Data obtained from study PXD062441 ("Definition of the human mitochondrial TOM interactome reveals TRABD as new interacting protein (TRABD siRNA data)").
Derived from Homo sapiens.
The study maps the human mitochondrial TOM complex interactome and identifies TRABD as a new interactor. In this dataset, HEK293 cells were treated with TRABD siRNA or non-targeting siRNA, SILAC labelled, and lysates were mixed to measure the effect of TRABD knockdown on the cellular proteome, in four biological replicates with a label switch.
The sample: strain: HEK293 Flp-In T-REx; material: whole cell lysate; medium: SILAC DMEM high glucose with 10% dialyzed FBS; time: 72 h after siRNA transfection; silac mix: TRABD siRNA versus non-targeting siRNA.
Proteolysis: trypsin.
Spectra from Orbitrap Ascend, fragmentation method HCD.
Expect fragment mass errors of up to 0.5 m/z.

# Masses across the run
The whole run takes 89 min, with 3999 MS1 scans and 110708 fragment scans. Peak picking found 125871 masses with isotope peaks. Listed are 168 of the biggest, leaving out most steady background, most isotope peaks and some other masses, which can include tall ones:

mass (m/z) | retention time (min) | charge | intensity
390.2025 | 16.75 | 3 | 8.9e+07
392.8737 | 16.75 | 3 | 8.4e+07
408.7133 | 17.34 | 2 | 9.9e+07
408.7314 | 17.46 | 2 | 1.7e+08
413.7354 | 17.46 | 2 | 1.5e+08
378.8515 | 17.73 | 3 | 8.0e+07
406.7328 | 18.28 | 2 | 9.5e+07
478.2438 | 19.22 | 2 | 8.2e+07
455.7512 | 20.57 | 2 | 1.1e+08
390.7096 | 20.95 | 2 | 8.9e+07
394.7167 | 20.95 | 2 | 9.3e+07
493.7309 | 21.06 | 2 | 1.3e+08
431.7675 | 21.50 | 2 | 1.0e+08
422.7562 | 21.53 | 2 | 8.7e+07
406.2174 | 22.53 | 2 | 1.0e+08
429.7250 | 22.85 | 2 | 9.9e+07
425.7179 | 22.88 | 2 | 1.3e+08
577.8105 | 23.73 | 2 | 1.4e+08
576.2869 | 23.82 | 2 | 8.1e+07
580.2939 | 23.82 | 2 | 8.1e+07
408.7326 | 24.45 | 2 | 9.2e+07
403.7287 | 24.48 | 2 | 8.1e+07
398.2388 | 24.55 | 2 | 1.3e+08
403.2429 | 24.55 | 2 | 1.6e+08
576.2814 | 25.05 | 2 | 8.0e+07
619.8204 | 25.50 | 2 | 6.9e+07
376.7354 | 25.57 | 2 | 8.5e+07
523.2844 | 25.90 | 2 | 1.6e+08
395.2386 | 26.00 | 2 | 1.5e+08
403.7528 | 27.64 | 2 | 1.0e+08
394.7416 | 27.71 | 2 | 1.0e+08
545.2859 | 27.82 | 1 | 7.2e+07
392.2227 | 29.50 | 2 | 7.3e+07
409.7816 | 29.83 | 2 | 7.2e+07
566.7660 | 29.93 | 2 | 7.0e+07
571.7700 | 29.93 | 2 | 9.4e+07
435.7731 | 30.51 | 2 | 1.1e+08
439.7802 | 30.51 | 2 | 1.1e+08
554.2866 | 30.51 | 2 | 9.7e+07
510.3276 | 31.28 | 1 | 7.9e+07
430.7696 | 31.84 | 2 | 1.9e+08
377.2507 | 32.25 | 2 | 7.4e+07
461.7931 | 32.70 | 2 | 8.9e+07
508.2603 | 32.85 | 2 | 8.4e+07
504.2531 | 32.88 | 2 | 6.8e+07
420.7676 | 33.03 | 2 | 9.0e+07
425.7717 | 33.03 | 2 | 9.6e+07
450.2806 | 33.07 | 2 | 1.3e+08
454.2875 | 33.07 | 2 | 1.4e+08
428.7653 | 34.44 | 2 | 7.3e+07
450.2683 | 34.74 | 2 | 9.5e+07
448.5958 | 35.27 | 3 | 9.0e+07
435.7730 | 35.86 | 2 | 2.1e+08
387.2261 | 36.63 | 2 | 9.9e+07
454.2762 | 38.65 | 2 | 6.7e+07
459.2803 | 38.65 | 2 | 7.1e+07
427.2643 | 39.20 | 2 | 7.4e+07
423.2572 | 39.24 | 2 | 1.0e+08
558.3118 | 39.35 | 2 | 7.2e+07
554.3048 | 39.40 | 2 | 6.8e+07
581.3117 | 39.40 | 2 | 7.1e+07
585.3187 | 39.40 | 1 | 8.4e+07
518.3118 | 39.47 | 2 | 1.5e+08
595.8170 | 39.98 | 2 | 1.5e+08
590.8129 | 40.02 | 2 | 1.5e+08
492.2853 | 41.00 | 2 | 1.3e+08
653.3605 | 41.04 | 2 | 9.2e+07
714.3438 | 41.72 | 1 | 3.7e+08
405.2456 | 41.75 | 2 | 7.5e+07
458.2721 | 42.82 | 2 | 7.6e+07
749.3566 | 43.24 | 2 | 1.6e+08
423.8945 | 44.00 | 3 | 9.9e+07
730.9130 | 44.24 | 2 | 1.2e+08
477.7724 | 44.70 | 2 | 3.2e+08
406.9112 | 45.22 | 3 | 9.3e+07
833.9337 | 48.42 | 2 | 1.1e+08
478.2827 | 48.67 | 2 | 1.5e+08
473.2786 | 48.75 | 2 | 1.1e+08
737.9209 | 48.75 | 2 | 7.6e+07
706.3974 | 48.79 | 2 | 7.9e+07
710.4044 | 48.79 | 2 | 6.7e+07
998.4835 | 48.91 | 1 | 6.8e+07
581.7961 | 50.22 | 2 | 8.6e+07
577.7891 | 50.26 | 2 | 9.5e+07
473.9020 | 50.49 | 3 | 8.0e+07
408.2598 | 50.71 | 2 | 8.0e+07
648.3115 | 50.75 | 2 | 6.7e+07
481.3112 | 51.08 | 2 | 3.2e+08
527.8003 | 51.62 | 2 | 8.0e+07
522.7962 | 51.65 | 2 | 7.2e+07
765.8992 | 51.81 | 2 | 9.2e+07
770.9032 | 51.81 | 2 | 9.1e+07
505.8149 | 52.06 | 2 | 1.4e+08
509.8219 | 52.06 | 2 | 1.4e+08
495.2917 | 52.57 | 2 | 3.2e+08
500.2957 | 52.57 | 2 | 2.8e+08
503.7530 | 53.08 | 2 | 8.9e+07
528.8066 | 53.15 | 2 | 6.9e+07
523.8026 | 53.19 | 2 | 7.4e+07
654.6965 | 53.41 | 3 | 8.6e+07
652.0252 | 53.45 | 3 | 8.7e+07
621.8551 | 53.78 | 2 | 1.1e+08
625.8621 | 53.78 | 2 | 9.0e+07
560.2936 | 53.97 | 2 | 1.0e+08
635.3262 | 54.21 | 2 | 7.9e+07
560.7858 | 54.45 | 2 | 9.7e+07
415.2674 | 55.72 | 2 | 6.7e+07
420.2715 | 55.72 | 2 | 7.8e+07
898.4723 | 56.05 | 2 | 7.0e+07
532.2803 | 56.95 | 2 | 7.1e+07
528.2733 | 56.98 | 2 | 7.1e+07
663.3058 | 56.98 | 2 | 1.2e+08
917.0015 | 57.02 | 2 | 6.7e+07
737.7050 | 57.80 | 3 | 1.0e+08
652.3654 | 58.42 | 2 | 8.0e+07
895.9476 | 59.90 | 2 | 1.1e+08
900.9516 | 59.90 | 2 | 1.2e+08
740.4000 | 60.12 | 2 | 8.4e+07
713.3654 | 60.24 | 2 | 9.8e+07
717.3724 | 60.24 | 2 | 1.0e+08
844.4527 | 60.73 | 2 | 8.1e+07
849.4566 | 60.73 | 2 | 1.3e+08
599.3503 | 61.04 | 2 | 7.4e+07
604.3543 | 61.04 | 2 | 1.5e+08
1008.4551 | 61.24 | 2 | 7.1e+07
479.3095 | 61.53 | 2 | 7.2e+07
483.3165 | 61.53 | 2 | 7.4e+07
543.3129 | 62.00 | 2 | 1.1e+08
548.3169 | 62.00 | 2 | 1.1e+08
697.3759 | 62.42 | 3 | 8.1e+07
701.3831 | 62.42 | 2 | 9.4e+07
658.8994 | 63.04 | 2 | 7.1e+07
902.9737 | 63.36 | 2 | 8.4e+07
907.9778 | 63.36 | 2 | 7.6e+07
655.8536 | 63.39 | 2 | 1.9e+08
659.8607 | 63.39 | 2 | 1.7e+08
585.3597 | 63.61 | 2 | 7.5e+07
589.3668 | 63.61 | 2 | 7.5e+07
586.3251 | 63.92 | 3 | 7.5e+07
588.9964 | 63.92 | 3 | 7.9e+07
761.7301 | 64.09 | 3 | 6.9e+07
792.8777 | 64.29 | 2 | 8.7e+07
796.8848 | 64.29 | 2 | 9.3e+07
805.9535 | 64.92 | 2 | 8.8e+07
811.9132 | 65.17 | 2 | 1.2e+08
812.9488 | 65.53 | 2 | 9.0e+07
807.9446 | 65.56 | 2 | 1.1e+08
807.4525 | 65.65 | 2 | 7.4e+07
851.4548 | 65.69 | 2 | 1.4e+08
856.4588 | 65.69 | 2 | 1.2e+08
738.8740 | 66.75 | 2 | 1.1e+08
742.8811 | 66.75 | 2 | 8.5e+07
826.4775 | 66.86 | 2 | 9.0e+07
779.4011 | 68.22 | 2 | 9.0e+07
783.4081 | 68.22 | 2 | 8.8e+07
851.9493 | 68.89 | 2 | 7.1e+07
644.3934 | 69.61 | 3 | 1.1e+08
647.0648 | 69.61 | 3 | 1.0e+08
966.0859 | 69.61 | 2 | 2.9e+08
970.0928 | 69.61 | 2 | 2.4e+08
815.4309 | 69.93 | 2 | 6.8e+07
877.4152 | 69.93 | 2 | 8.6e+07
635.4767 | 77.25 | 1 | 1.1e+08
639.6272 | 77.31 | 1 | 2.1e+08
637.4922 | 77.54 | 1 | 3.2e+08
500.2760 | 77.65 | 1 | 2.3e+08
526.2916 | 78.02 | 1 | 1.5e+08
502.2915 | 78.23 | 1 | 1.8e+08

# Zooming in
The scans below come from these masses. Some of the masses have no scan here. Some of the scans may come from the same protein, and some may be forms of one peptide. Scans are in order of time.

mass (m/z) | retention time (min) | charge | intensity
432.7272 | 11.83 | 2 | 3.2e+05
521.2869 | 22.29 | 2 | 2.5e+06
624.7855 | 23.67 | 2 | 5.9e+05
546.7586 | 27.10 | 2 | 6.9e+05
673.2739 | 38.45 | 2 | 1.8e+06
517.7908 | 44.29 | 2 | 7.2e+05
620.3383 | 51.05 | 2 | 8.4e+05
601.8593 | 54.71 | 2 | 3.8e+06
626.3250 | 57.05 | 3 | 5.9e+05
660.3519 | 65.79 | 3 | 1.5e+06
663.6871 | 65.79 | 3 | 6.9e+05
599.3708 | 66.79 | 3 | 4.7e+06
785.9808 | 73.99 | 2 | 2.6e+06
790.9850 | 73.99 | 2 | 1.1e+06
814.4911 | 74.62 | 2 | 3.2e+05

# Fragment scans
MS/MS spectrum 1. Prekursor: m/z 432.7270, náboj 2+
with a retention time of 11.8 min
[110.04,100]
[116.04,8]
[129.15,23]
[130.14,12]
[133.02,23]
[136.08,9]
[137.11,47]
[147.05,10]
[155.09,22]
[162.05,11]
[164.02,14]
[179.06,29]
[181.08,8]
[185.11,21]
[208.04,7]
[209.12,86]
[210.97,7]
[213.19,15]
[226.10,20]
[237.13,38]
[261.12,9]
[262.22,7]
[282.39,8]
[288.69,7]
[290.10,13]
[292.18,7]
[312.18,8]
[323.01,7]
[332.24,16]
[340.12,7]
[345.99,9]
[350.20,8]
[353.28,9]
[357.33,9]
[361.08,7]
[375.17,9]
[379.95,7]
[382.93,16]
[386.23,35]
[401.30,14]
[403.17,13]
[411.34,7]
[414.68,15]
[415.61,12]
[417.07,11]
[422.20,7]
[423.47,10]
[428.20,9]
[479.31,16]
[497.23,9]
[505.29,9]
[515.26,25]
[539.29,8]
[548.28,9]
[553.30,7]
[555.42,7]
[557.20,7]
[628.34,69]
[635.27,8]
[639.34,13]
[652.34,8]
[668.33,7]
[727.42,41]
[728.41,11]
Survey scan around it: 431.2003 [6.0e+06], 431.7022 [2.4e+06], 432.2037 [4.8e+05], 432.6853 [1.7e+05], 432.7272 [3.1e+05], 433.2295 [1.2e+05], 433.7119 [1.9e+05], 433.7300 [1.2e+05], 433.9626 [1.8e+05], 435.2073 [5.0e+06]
Call: HVIEC[Carbamidomethyl]AK[Label:13C(6)15N(2)]
Posterior probability: 99%
Lower-ranked matches: -
Protein: DNA mismatch repair protein Msh2 (MSH2, P43246)
Peak annotations:
- y1-H2O, 137.11
- y1, 155.09
- a2, 209.12
- y2, 226.10
- b2, 237.13
- b3-H2O, 332.24
- b3, 350.20
- y3, 386.23
- b4, 479.31
- y4-H2O, 497.23
- y4, 515.26
- y5, 628.34
- b5, 639.34
- y6, 727.42
- y6 isotope, 728.41

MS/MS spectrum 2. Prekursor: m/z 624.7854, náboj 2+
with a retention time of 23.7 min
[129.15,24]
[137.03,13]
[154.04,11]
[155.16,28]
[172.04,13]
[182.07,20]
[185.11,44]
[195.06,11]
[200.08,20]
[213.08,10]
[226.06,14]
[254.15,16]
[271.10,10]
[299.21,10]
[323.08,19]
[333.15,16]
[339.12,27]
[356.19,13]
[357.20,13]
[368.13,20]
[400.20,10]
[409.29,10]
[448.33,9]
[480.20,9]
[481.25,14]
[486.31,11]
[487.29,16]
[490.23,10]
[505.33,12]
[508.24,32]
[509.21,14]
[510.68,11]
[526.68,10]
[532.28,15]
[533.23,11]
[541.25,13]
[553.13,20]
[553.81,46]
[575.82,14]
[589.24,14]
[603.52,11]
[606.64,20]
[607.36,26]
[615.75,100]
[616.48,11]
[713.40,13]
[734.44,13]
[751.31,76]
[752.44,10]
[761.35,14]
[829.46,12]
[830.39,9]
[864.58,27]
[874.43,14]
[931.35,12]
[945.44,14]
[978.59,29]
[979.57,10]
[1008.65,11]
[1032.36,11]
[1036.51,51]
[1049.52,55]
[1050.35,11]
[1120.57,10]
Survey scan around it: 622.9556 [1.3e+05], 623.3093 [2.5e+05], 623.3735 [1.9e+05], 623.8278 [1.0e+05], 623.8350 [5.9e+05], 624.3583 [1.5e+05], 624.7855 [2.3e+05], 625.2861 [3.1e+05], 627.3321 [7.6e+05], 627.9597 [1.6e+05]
Call: QAANLQDC[Carbamidomethyl]YR[Label:13C(6)15N(4)]
Posterior probability: 99%
Lower-ranked matches: -
Protein: DNA mismatch repair protein Msh2 (MSH2, P43246)
Peak annotations:
- a2, 172.04
- b2-H2O, 182.07
- y1, 185.11
- b2, 200.08
- b3-NH3, 254.15
- b3, 271.10
- b4-NH3, 368.13
- b5-H2O, 480.20
- b5-NH3, 481.25
- y3, 508.24
- y3 isotope, 509.21
- parent-H2O^2, 615.75
- a7, 713.40
- y5, 751.31
- y5 isotope, 752.44
- y7, 978.59
- y7 isotope, 979.57
- a9, 1036.51
- y8, 1049.52
- y8 isotope, 1050.35
- y9, 1120.57

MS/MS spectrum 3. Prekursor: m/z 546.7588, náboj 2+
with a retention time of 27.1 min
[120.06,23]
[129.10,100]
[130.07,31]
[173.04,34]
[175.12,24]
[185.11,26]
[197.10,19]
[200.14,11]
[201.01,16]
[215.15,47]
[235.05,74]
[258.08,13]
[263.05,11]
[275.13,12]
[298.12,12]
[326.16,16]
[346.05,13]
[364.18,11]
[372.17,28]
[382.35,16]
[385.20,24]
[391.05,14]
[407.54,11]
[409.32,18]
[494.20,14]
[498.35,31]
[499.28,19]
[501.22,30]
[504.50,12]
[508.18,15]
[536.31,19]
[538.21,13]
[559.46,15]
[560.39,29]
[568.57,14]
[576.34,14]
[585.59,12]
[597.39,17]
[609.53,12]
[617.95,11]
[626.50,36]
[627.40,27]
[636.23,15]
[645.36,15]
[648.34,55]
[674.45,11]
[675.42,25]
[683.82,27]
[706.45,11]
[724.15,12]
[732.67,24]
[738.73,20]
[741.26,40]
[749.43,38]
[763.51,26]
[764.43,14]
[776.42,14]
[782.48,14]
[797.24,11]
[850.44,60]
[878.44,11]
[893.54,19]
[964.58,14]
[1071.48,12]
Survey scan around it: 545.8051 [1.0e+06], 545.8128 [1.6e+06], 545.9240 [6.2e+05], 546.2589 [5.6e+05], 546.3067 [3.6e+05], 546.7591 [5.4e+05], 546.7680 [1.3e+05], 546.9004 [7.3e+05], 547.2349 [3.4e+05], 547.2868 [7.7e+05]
Call: EITTFEGC[Carbamidomethyl]K[Label:13C(6)15N(2)]
Posterior probability: 99%
Lower-ranked matches: -
Protein: RNA-binding protein 28 (RBM28, Q9NW13)
Peak annotations:
- imm F, 120.06
- a2, 215.15
- b3-H2O, 326.16
- y3, 372.17
- y4, 501.22
- y5, 648.34
- y6, 749.43
- y7, 850.44

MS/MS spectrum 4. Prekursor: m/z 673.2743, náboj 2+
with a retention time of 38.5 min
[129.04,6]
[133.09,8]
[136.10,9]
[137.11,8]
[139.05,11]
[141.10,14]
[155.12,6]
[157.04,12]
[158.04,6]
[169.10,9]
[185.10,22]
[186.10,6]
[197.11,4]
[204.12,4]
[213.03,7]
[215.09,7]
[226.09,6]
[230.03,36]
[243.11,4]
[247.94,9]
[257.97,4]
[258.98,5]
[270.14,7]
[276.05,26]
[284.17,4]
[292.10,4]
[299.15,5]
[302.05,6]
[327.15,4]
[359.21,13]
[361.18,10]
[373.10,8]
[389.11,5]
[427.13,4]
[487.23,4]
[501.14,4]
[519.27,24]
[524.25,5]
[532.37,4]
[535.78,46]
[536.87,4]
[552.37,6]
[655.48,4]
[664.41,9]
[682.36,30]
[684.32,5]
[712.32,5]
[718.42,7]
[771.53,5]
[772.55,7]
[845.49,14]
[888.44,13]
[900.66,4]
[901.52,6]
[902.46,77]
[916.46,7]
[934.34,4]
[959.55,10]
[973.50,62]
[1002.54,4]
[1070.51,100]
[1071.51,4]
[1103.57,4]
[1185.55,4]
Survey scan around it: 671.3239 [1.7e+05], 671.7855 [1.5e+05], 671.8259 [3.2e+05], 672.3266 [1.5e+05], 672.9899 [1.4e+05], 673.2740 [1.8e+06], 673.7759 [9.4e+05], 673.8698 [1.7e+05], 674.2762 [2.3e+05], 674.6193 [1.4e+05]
Call: C[Carbamidomethyl]DPAGYYC[Carbamidomethyl]GFK[Label:13C(6)15N(2)]
Posterior probability: 99%
Lower-ranked matches: -
Protein: Proteasome subunit alpha type-6 (PSMA6, P60900)
Peak annotations:
- a1, 133.09
- imm Y, 136.10
- y1, 155.12
- b2, 276.05
- y2-H2O, 284.17
- y3, 359.21
- b3, 373.10
- y8^2, 487.23
- b5, 501.14
- y4, 519.27
- y9^2, 535.78
- y5, 682.36
- y6, 845.49
- y7, 902.46
- y8, 973.50
- y9, 1070.51
- y9 isotope, 1071.51
- y10, 1185.55

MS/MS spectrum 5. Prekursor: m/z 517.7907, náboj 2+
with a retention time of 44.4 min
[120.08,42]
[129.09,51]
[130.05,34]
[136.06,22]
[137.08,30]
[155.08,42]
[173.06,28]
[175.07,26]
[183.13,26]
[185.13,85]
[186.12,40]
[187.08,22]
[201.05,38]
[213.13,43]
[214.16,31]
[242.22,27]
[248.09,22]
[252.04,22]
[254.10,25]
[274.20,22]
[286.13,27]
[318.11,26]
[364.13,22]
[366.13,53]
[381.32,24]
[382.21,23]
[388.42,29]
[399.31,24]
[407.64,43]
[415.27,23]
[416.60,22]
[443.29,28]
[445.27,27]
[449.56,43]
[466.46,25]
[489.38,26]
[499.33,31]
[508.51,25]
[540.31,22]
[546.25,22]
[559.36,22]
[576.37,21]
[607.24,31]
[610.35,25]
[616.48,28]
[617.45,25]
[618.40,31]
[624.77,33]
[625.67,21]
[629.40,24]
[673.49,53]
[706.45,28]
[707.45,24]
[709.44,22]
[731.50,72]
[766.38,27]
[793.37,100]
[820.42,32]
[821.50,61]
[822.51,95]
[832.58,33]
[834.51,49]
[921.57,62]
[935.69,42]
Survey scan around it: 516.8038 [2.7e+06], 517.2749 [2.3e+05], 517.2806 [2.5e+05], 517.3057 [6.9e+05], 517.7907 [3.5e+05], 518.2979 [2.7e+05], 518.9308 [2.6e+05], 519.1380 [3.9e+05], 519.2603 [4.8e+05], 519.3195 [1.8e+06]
Call: LSAFGQIYK[Label:13C(6)15N(2)]
Posterior probability: 99%
Lower-ranked matches: -
Protein: Spermatid perinuclear RNA-binding protein (STRBP, Q96SI9)
Peak annotations:
- imm F, 120.08
- imm Y, 136.06
- y1-H2O, 137.08
- y1, 155.08
- a2, 173.06
- b2-H2O, 183.13
- b2, 201.05
- b3-H2O, 254.10
- y2, 318.11
- y4, 559.36
- y5, 616.48
- y7, 834.51
- y8, 921.57

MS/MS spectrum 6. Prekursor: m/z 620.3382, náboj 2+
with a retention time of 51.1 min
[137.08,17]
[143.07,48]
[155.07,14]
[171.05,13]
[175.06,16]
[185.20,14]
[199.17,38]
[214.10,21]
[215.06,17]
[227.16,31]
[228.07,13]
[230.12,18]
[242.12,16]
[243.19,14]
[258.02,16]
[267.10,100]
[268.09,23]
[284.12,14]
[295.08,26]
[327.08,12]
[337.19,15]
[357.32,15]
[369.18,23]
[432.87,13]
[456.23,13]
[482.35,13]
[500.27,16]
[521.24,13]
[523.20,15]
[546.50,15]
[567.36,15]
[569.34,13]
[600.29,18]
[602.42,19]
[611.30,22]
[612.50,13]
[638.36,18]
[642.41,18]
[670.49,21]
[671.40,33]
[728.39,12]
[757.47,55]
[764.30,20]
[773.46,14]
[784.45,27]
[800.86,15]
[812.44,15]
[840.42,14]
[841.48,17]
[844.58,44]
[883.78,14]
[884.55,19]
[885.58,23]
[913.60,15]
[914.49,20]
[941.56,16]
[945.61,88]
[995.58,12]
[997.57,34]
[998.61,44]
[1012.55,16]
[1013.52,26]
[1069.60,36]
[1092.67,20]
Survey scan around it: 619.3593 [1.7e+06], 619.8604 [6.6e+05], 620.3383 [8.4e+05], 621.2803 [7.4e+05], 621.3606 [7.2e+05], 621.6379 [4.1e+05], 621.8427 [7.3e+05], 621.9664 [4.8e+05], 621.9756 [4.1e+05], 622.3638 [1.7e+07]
Call: FFTSSTSLTLK[Label:13C(6)15N(2)]
Posterior probability: 99%
Lower-ranked matches: -
Protein: Nuclear pore complex protein Nup88 (NUP88, Q99567)
Peak annotations:
- y1-H2O, 137.08
- y1, 155.07
- a2, 267.10
- b2, 295.08
- y3, 369.18
- y4, 482.35
- y5, 569.34
- parent-H2O^2, 611.30
- y6, 670.49
- b6, 671.40
- y7, 757.47
- y8, 844.58
- y9, 945.61
- y10, 1092.67

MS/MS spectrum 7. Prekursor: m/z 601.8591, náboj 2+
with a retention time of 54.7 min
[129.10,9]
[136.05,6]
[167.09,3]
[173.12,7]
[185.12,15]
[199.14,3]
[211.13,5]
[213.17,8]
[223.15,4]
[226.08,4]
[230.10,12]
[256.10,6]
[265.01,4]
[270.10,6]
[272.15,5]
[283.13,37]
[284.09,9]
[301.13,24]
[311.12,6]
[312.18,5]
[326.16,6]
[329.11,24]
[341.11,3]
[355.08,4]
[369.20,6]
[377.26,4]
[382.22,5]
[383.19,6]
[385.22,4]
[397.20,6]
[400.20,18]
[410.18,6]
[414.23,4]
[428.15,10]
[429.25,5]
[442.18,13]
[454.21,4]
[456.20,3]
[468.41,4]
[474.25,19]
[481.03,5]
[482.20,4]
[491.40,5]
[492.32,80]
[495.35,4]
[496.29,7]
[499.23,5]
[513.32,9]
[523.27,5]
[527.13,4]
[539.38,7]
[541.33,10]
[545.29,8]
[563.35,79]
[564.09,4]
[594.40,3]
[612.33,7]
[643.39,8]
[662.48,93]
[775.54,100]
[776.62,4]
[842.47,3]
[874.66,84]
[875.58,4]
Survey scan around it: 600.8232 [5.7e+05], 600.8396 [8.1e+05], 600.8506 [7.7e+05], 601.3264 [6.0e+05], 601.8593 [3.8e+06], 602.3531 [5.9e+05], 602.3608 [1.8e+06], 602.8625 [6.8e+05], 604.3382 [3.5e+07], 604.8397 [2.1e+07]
Call: GDGVVLVAPPLR[Label:13C(6)15N(4)]
Posterior probability: 99%
Lower-ranked matches: -
Protein: U6 snRNA-associated Sm-like protein LSm3 (LSM3, P62310)
Peak annotations:
- b2, 173.12
- y1, 185.12
- b3, 230.10
- a4, 301.13
- b4-H2O, 311.12
- b4, 329.11
- y3-H2O, 377.26
- a5, 400.20
- b5-H2O, 410.18
- b5, 428.15
- y4-H2O, 474.25
- y4, 492.32
- a6, 513.32
- b6-H2O, 523.27
- b6, 541.33
- y5, 563.35
- y6, 662.48
- y7, 775.54
- y7 isotope, 776.62
- y8, 874.66
- y8 isotope, 875.58

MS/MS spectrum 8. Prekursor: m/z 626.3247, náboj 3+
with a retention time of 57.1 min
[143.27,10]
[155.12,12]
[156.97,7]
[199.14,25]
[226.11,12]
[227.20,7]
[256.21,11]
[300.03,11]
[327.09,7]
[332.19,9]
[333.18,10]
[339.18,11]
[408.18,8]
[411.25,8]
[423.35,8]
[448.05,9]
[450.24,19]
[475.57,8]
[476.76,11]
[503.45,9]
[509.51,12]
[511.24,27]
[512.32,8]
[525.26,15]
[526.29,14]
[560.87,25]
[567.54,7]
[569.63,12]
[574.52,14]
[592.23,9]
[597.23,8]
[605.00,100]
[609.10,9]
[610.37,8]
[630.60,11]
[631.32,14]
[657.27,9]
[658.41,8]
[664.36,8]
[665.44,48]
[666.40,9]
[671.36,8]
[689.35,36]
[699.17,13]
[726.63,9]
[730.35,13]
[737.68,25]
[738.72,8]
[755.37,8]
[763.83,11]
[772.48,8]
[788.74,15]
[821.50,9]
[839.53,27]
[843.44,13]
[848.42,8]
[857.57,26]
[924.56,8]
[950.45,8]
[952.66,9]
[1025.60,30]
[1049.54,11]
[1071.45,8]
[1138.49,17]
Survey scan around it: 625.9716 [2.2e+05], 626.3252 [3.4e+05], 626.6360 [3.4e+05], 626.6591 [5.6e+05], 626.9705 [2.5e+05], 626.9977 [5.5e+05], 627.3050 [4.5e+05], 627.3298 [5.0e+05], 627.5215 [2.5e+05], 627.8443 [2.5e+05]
Call: no peptide assigned

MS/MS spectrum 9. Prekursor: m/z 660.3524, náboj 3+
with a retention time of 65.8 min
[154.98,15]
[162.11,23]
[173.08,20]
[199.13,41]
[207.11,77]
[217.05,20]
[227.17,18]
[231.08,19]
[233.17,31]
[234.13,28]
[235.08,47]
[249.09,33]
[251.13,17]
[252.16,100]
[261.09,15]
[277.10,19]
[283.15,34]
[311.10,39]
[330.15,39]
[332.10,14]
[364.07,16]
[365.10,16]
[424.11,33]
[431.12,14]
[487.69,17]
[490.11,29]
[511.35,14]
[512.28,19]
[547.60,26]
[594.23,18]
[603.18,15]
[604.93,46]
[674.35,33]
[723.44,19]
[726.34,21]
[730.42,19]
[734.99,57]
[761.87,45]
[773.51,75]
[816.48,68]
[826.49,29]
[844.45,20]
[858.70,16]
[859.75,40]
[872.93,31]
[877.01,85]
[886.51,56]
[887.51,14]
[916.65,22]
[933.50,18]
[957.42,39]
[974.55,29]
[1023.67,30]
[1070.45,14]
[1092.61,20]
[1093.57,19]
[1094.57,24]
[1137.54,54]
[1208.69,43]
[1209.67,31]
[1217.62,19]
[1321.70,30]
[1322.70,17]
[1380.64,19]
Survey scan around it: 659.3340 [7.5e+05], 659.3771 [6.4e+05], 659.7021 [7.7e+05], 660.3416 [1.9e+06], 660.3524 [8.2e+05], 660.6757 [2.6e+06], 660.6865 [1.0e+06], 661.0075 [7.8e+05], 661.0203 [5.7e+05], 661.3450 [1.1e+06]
Call: ILTEAEIDAHLVALAERD
Posterior probability: 99%
Lower-ranked matches: -
Protein: Proteasome subunit alpha type-6 (PSMA6, P60900)
Peak annotations:
- a2, 199.13
- b2, 227.17
- y4, 490.11
- y9^2, 512.28
- b10^2, 547.60
- y5, 603.18
- y6, 674.35
- y13^2, 726.34
- y14^2, 761.87
- y7, 773.51
- y15^2, 826.49
- y16^2, 877.01
- y8, 886.51
- y8 isotope, 887.51
- y17^2, 933.50
- y9, 1023.67
- y10, 1094.57

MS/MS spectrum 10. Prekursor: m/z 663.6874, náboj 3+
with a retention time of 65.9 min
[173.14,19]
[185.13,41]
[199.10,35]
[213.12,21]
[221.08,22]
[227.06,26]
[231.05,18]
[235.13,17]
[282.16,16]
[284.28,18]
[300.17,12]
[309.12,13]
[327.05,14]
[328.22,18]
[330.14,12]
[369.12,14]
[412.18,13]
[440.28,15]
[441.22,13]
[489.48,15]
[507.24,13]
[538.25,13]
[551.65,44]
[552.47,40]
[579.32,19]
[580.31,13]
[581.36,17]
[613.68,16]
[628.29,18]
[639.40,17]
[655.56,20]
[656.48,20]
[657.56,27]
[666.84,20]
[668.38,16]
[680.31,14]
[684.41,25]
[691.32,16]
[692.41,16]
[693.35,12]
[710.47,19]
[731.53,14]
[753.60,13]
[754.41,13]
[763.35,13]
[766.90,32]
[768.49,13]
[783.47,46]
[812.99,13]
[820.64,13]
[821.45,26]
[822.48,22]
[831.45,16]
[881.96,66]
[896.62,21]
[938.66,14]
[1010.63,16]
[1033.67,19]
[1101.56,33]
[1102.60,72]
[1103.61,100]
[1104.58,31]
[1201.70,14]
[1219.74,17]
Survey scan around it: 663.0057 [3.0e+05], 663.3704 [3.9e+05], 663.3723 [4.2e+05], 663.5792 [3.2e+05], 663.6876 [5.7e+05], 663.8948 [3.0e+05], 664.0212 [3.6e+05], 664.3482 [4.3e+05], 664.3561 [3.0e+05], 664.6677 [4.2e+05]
Relative to scan 9, this peptide measures about 10.01 Da heavier. Shared peaks include scan 9's b2. Shifted by that mass, divided by the ion's charge: scan 9's y6 to 684.41, y7 to 783.47, y8 to 896.62, y9 to 1033.67, y13^2 to 731.53.
Call: ILTEAEIDAHLVALAER[Label:13C(6)15N(4)]D
Posterior probability: 99%
Lower-ranked matches: -
Protein: Proteasome subunit alpha type-6 (PSMA6, P60900)
Peak annotations:
- a2, 199.10
- b2, 227.06
- y2-H2O, 282.16
- y2, 300.17
- b3, 328.22
- y10^3, 369.12
- y3-NH3, 412.18
- b6-H2O, 639.40
- y12^2, 666.84
- y6, 684.41
- y13^2, 731.53
- y14^2, 766.90
- y7, 783.47
- y15^2, 831.45
- y16^2, 881.96
- y8, 896.62
- y17^2, 938.66
- y9, 1033.67
- y11, 1219.74

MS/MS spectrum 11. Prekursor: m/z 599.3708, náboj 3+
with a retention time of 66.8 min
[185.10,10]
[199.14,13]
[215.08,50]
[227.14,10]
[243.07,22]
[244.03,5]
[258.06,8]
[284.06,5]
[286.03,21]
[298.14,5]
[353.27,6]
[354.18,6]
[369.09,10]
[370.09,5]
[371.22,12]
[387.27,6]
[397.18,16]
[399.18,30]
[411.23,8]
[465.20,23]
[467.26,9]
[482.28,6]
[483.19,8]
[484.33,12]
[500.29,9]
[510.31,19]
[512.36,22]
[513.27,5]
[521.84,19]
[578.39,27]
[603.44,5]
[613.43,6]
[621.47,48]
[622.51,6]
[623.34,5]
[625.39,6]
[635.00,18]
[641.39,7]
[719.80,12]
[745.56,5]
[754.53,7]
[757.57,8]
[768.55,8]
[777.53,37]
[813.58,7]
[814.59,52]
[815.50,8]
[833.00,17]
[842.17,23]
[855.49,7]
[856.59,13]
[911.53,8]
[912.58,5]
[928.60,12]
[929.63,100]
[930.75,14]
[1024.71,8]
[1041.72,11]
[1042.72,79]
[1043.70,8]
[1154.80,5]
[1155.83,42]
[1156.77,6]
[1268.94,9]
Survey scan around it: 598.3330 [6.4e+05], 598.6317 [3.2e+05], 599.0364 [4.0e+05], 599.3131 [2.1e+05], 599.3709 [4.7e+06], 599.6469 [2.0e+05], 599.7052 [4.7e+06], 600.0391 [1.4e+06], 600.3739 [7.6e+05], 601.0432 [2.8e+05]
Call: LR[Label:13C(6)15N(4)]QIIQR[Label:13C(6)15N(4)]GGILITER[Label:13C(6)15N(4)]
Posterior probability: 95%
Lower-ranked matches: -
Protein: DNA mismatch repair protein Msh2 (MSH2, P43246)
Peak annotations:
- y1, 185.10
- y3-H2O or y7-H2O^2, 397.18
- b7^2, 465.20
- b8-H2O^2, 484.33
- y4-H2O, 510.31
- b9^2, 521.84
- b10^2, 578.39
- b11^2, 635.00
- y5, 641.39
- b6-NH3, 745.56
- y6, 754.53
- y14^2, 842.17
- b7, 928.60
- b9-H2O, 1024.71
- b9, 1042.72
- b9 isotope, 1043.70
- b10, 1155.83
- b10 isotope, 1156.77
- b11, 1268.94

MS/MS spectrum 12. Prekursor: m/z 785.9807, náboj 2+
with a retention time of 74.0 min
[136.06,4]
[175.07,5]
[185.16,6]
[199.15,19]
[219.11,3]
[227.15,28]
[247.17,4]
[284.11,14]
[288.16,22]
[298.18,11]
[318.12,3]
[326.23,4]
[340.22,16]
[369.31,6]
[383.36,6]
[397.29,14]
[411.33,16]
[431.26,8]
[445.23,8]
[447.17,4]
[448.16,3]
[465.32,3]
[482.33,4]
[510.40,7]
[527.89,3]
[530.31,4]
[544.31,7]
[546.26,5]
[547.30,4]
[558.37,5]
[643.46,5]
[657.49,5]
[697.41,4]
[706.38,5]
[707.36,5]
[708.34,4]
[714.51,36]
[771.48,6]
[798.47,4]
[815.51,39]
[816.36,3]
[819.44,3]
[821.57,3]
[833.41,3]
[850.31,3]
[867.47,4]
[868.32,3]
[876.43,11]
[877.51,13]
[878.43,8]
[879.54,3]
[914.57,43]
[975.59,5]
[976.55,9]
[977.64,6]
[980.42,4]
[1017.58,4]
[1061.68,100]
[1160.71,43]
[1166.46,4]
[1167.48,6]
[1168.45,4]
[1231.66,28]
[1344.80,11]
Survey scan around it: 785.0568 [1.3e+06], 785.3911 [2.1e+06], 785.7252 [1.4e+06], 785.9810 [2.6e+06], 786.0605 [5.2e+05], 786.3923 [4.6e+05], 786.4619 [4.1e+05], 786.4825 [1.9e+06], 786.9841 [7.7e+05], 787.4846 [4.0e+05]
Call: LLLAVFVTPLTDLR
Posterior probability: 99%
Lower-ranked matches: -
Protein: DNA mismatch repair protein Msh2 (MSH2, P43246)
Peak annotations:
- y1, 175.07
- a2, 199.15
- b2, 227.15
- y2, 288.16
- b3, 340.22
- a4, 383.36
- b4, 411.33
- a5, 482.33
- b5, 510.40
- b6, 657.49
- y6-NH3, 697.41
- y6, 714.51
- y7-NH3, 798.47
- y7, 815.51
- y7 isotope, 816.36
- y8, 914.57
- y9, 1061.68
- y10, 1160.71
- y11, 1231.66
- y12, 1344.80

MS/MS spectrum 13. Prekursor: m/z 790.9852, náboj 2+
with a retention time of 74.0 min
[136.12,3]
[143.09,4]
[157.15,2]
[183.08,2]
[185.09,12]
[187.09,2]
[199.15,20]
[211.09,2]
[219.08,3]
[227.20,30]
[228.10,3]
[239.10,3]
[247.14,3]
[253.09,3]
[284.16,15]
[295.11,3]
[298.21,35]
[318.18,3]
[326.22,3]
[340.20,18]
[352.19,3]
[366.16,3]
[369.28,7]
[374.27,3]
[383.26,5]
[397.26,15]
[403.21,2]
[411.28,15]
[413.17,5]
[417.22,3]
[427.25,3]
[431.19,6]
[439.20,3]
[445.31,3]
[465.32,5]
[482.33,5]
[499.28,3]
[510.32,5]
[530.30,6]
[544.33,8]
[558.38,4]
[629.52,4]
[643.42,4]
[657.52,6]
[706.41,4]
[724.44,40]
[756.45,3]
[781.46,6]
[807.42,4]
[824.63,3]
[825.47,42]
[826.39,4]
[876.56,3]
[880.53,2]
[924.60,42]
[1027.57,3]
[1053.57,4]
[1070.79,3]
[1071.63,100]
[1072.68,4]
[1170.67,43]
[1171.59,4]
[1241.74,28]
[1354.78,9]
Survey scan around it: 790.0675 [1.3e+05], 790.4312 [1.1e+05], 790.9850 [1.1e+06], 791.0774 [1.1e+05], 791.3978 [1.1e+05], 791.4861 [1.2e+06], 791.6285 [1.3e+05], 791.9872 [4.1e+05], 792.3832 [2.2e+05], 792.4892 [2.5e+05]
Against scan 12, the neutral mass is about 10.01 Da heavier. The peaks in common include that scan's b2, b3, b4, b5 and b6. Moved by the same mass: scan 12's y1 to 185.09, y2 to 298.21, y6 to 724.44, y7 to 825.47, y8 to 924.60.
Call: LLLAVFVTPLTDLR[Label:13C(6)15N(4)]
Posterior probability: 99%
Lower-ranked matches: -
Protein: DNA mismatch repair protein Msh2 (MSH2, P43246)
Peak annotations:
- y1, 185.09
- a2, 199.15
- b2, 227.20
- y2, 298.21
- b3, 340.20
- a4, 383.26
- b4, 411.28
- a5, 482.33
- b5, 510.32
- a6, 629.52
- b6, 657.52
- y6-H2O, 706.41
- y6, 724.44
- b7, 756.45
- y7-H2O, 807.42
- y7, 825.47
- y7 isotope, 826.39
- y8, 924.60
- y9-H2O, 1053.57
- y9, 1071.63
- y9 isotope, 1072.68
- y10, 1170.67
- y10 isotope, 1171.59
- y11, 1241.74
- y12, 1354.78

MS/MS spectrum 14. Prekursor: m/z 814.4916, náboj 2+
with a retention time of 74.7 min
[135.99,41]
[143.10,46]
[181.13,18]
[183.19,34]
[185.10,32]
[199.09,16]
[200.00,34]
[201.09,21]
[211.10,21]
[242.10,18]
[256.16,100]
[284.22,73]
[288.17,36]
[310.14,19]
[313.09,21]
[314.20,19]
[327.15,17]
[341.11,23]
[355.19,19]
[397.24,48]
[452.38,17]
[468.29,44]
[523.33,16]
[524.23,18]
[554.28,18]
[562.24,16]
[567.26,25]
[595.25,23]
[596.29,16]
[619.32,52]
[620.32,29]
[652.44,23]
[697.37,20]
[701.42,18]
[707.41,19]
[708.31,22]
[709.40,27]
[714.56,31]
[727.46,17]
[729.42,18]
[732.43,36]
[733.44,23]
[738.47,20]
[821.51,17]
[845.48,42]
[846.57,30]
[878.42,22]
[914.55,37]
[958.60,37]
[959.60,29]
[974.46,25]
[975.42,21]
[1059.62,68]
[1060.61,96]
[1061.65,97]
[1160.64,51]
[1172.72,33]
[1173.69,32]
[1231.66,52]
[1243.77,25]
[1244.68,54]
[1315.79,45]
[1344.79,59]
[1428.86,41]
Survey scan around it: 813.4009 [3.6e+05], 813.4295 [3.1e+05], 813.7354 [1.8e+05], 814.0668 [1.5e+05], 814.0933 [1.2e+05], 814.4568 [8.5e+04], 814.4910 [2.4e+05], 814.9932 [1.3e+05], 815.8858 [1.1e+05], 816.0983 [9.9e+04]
Against scan 12, this peptide measures about 57.02 Da heavier. Shared peaks include scan 12's y2, y8, y9, y10, y11 and y12. Moved by the same mass: that scan's b2 to 284.22, b3 to 397.24, b4 to 468.29, b5 to 567.26.
Call: [Carbamidomethyl]-LLLAVFVTPLTDLR
Posterior probability: 85%
Lower-ranked matches: -
Protein: DNA mismatch repair protein Msh2 (MSH2, P43246)
Peak annotations:
- a1, 143.10
- a2, 256.16
- b2, 284.22
- y2, 288.17
- b3, 397.24
- b4, 468.29
- b5, 567.26
- y6-NH3 or b6-NH3, 697.37
- b6 or y6, 714.56
- y13^2, 729.42
- y8, 914.55
- y9, 1061.65
- y10, 1160.64
- y11, 1231.66
- y12, 1344.79

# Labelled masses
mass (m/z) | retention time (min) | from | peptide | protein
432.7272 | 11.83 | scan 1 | HVIEC[Carbamidomethyl]AK[Label:13C(6)15N(2)] | MSH2
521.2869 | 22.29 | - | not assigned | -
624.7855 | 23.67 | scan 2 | QAANLQDC[Carbamidomethyl]YR[Label:13C(6)15N(4)] | MSH2
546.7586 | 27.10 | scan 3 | EITTFEGC[Carbamidomethyl]K[Label:13C(6)15N(2)] | RBM28
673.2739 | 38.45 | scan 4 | C[Carbamidomethyl]DPAGYYC[Carbamidomethyl]GFK[Label:13C(6)15N(2)] | PSMA6
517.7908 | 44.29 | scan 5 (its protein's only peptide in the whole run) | LSAFGQIYK[Label:13C(6)15N(2)] | STRBP (rests on one peptide)
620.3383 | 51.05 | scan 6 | FFTSSTSLTLK[Label:13C(6)15N(2)] | NUP88
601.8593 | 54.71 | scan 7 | GDGVVLVAPPLR[Label:13C(6)15N(4)] | LSM3
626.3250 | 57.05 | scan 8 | not assigned | -
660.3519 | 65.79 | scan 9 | ILTEAEIDAHLVALAERD | PSMA6
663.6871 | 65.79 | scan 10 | ILTEAEIDAHLVALAER[Label:13C(6)15N(4)]D | PSMA6
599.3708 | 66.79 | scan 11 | LR[Label:13C(6)15N(4)]QIIQR[Label:13C(6)15N(4)]GGILITER[Label:13C(6)15N(4)] | MSH2
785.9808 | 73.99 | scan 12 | LLLAVFVTPLTDLR | MSH2
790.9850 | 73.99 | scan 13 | LLLAVFVTPLTDLR[Label:13C(6)15N(4)] | MSH2
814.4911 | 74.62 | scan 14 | [Carbamidomethyl]-LLLAVFVTPLTDLR | MSH2

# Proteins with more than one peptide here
- Scans 1, 2, 11, 12, 13 and 14: 4 peptides of DNA mismatch repair protein Msh2 (MSH2, P43246). These scans cover residues 213-227, 397-406, 431-444 and 839-845 of its 934 residues.
- Scans 4, 9 and 10: 2 peptides of Proteasome subunit alpha type-6 (PSMA6, P60900). These scans cover residues 154-164 and 229-246 of its 246 residues.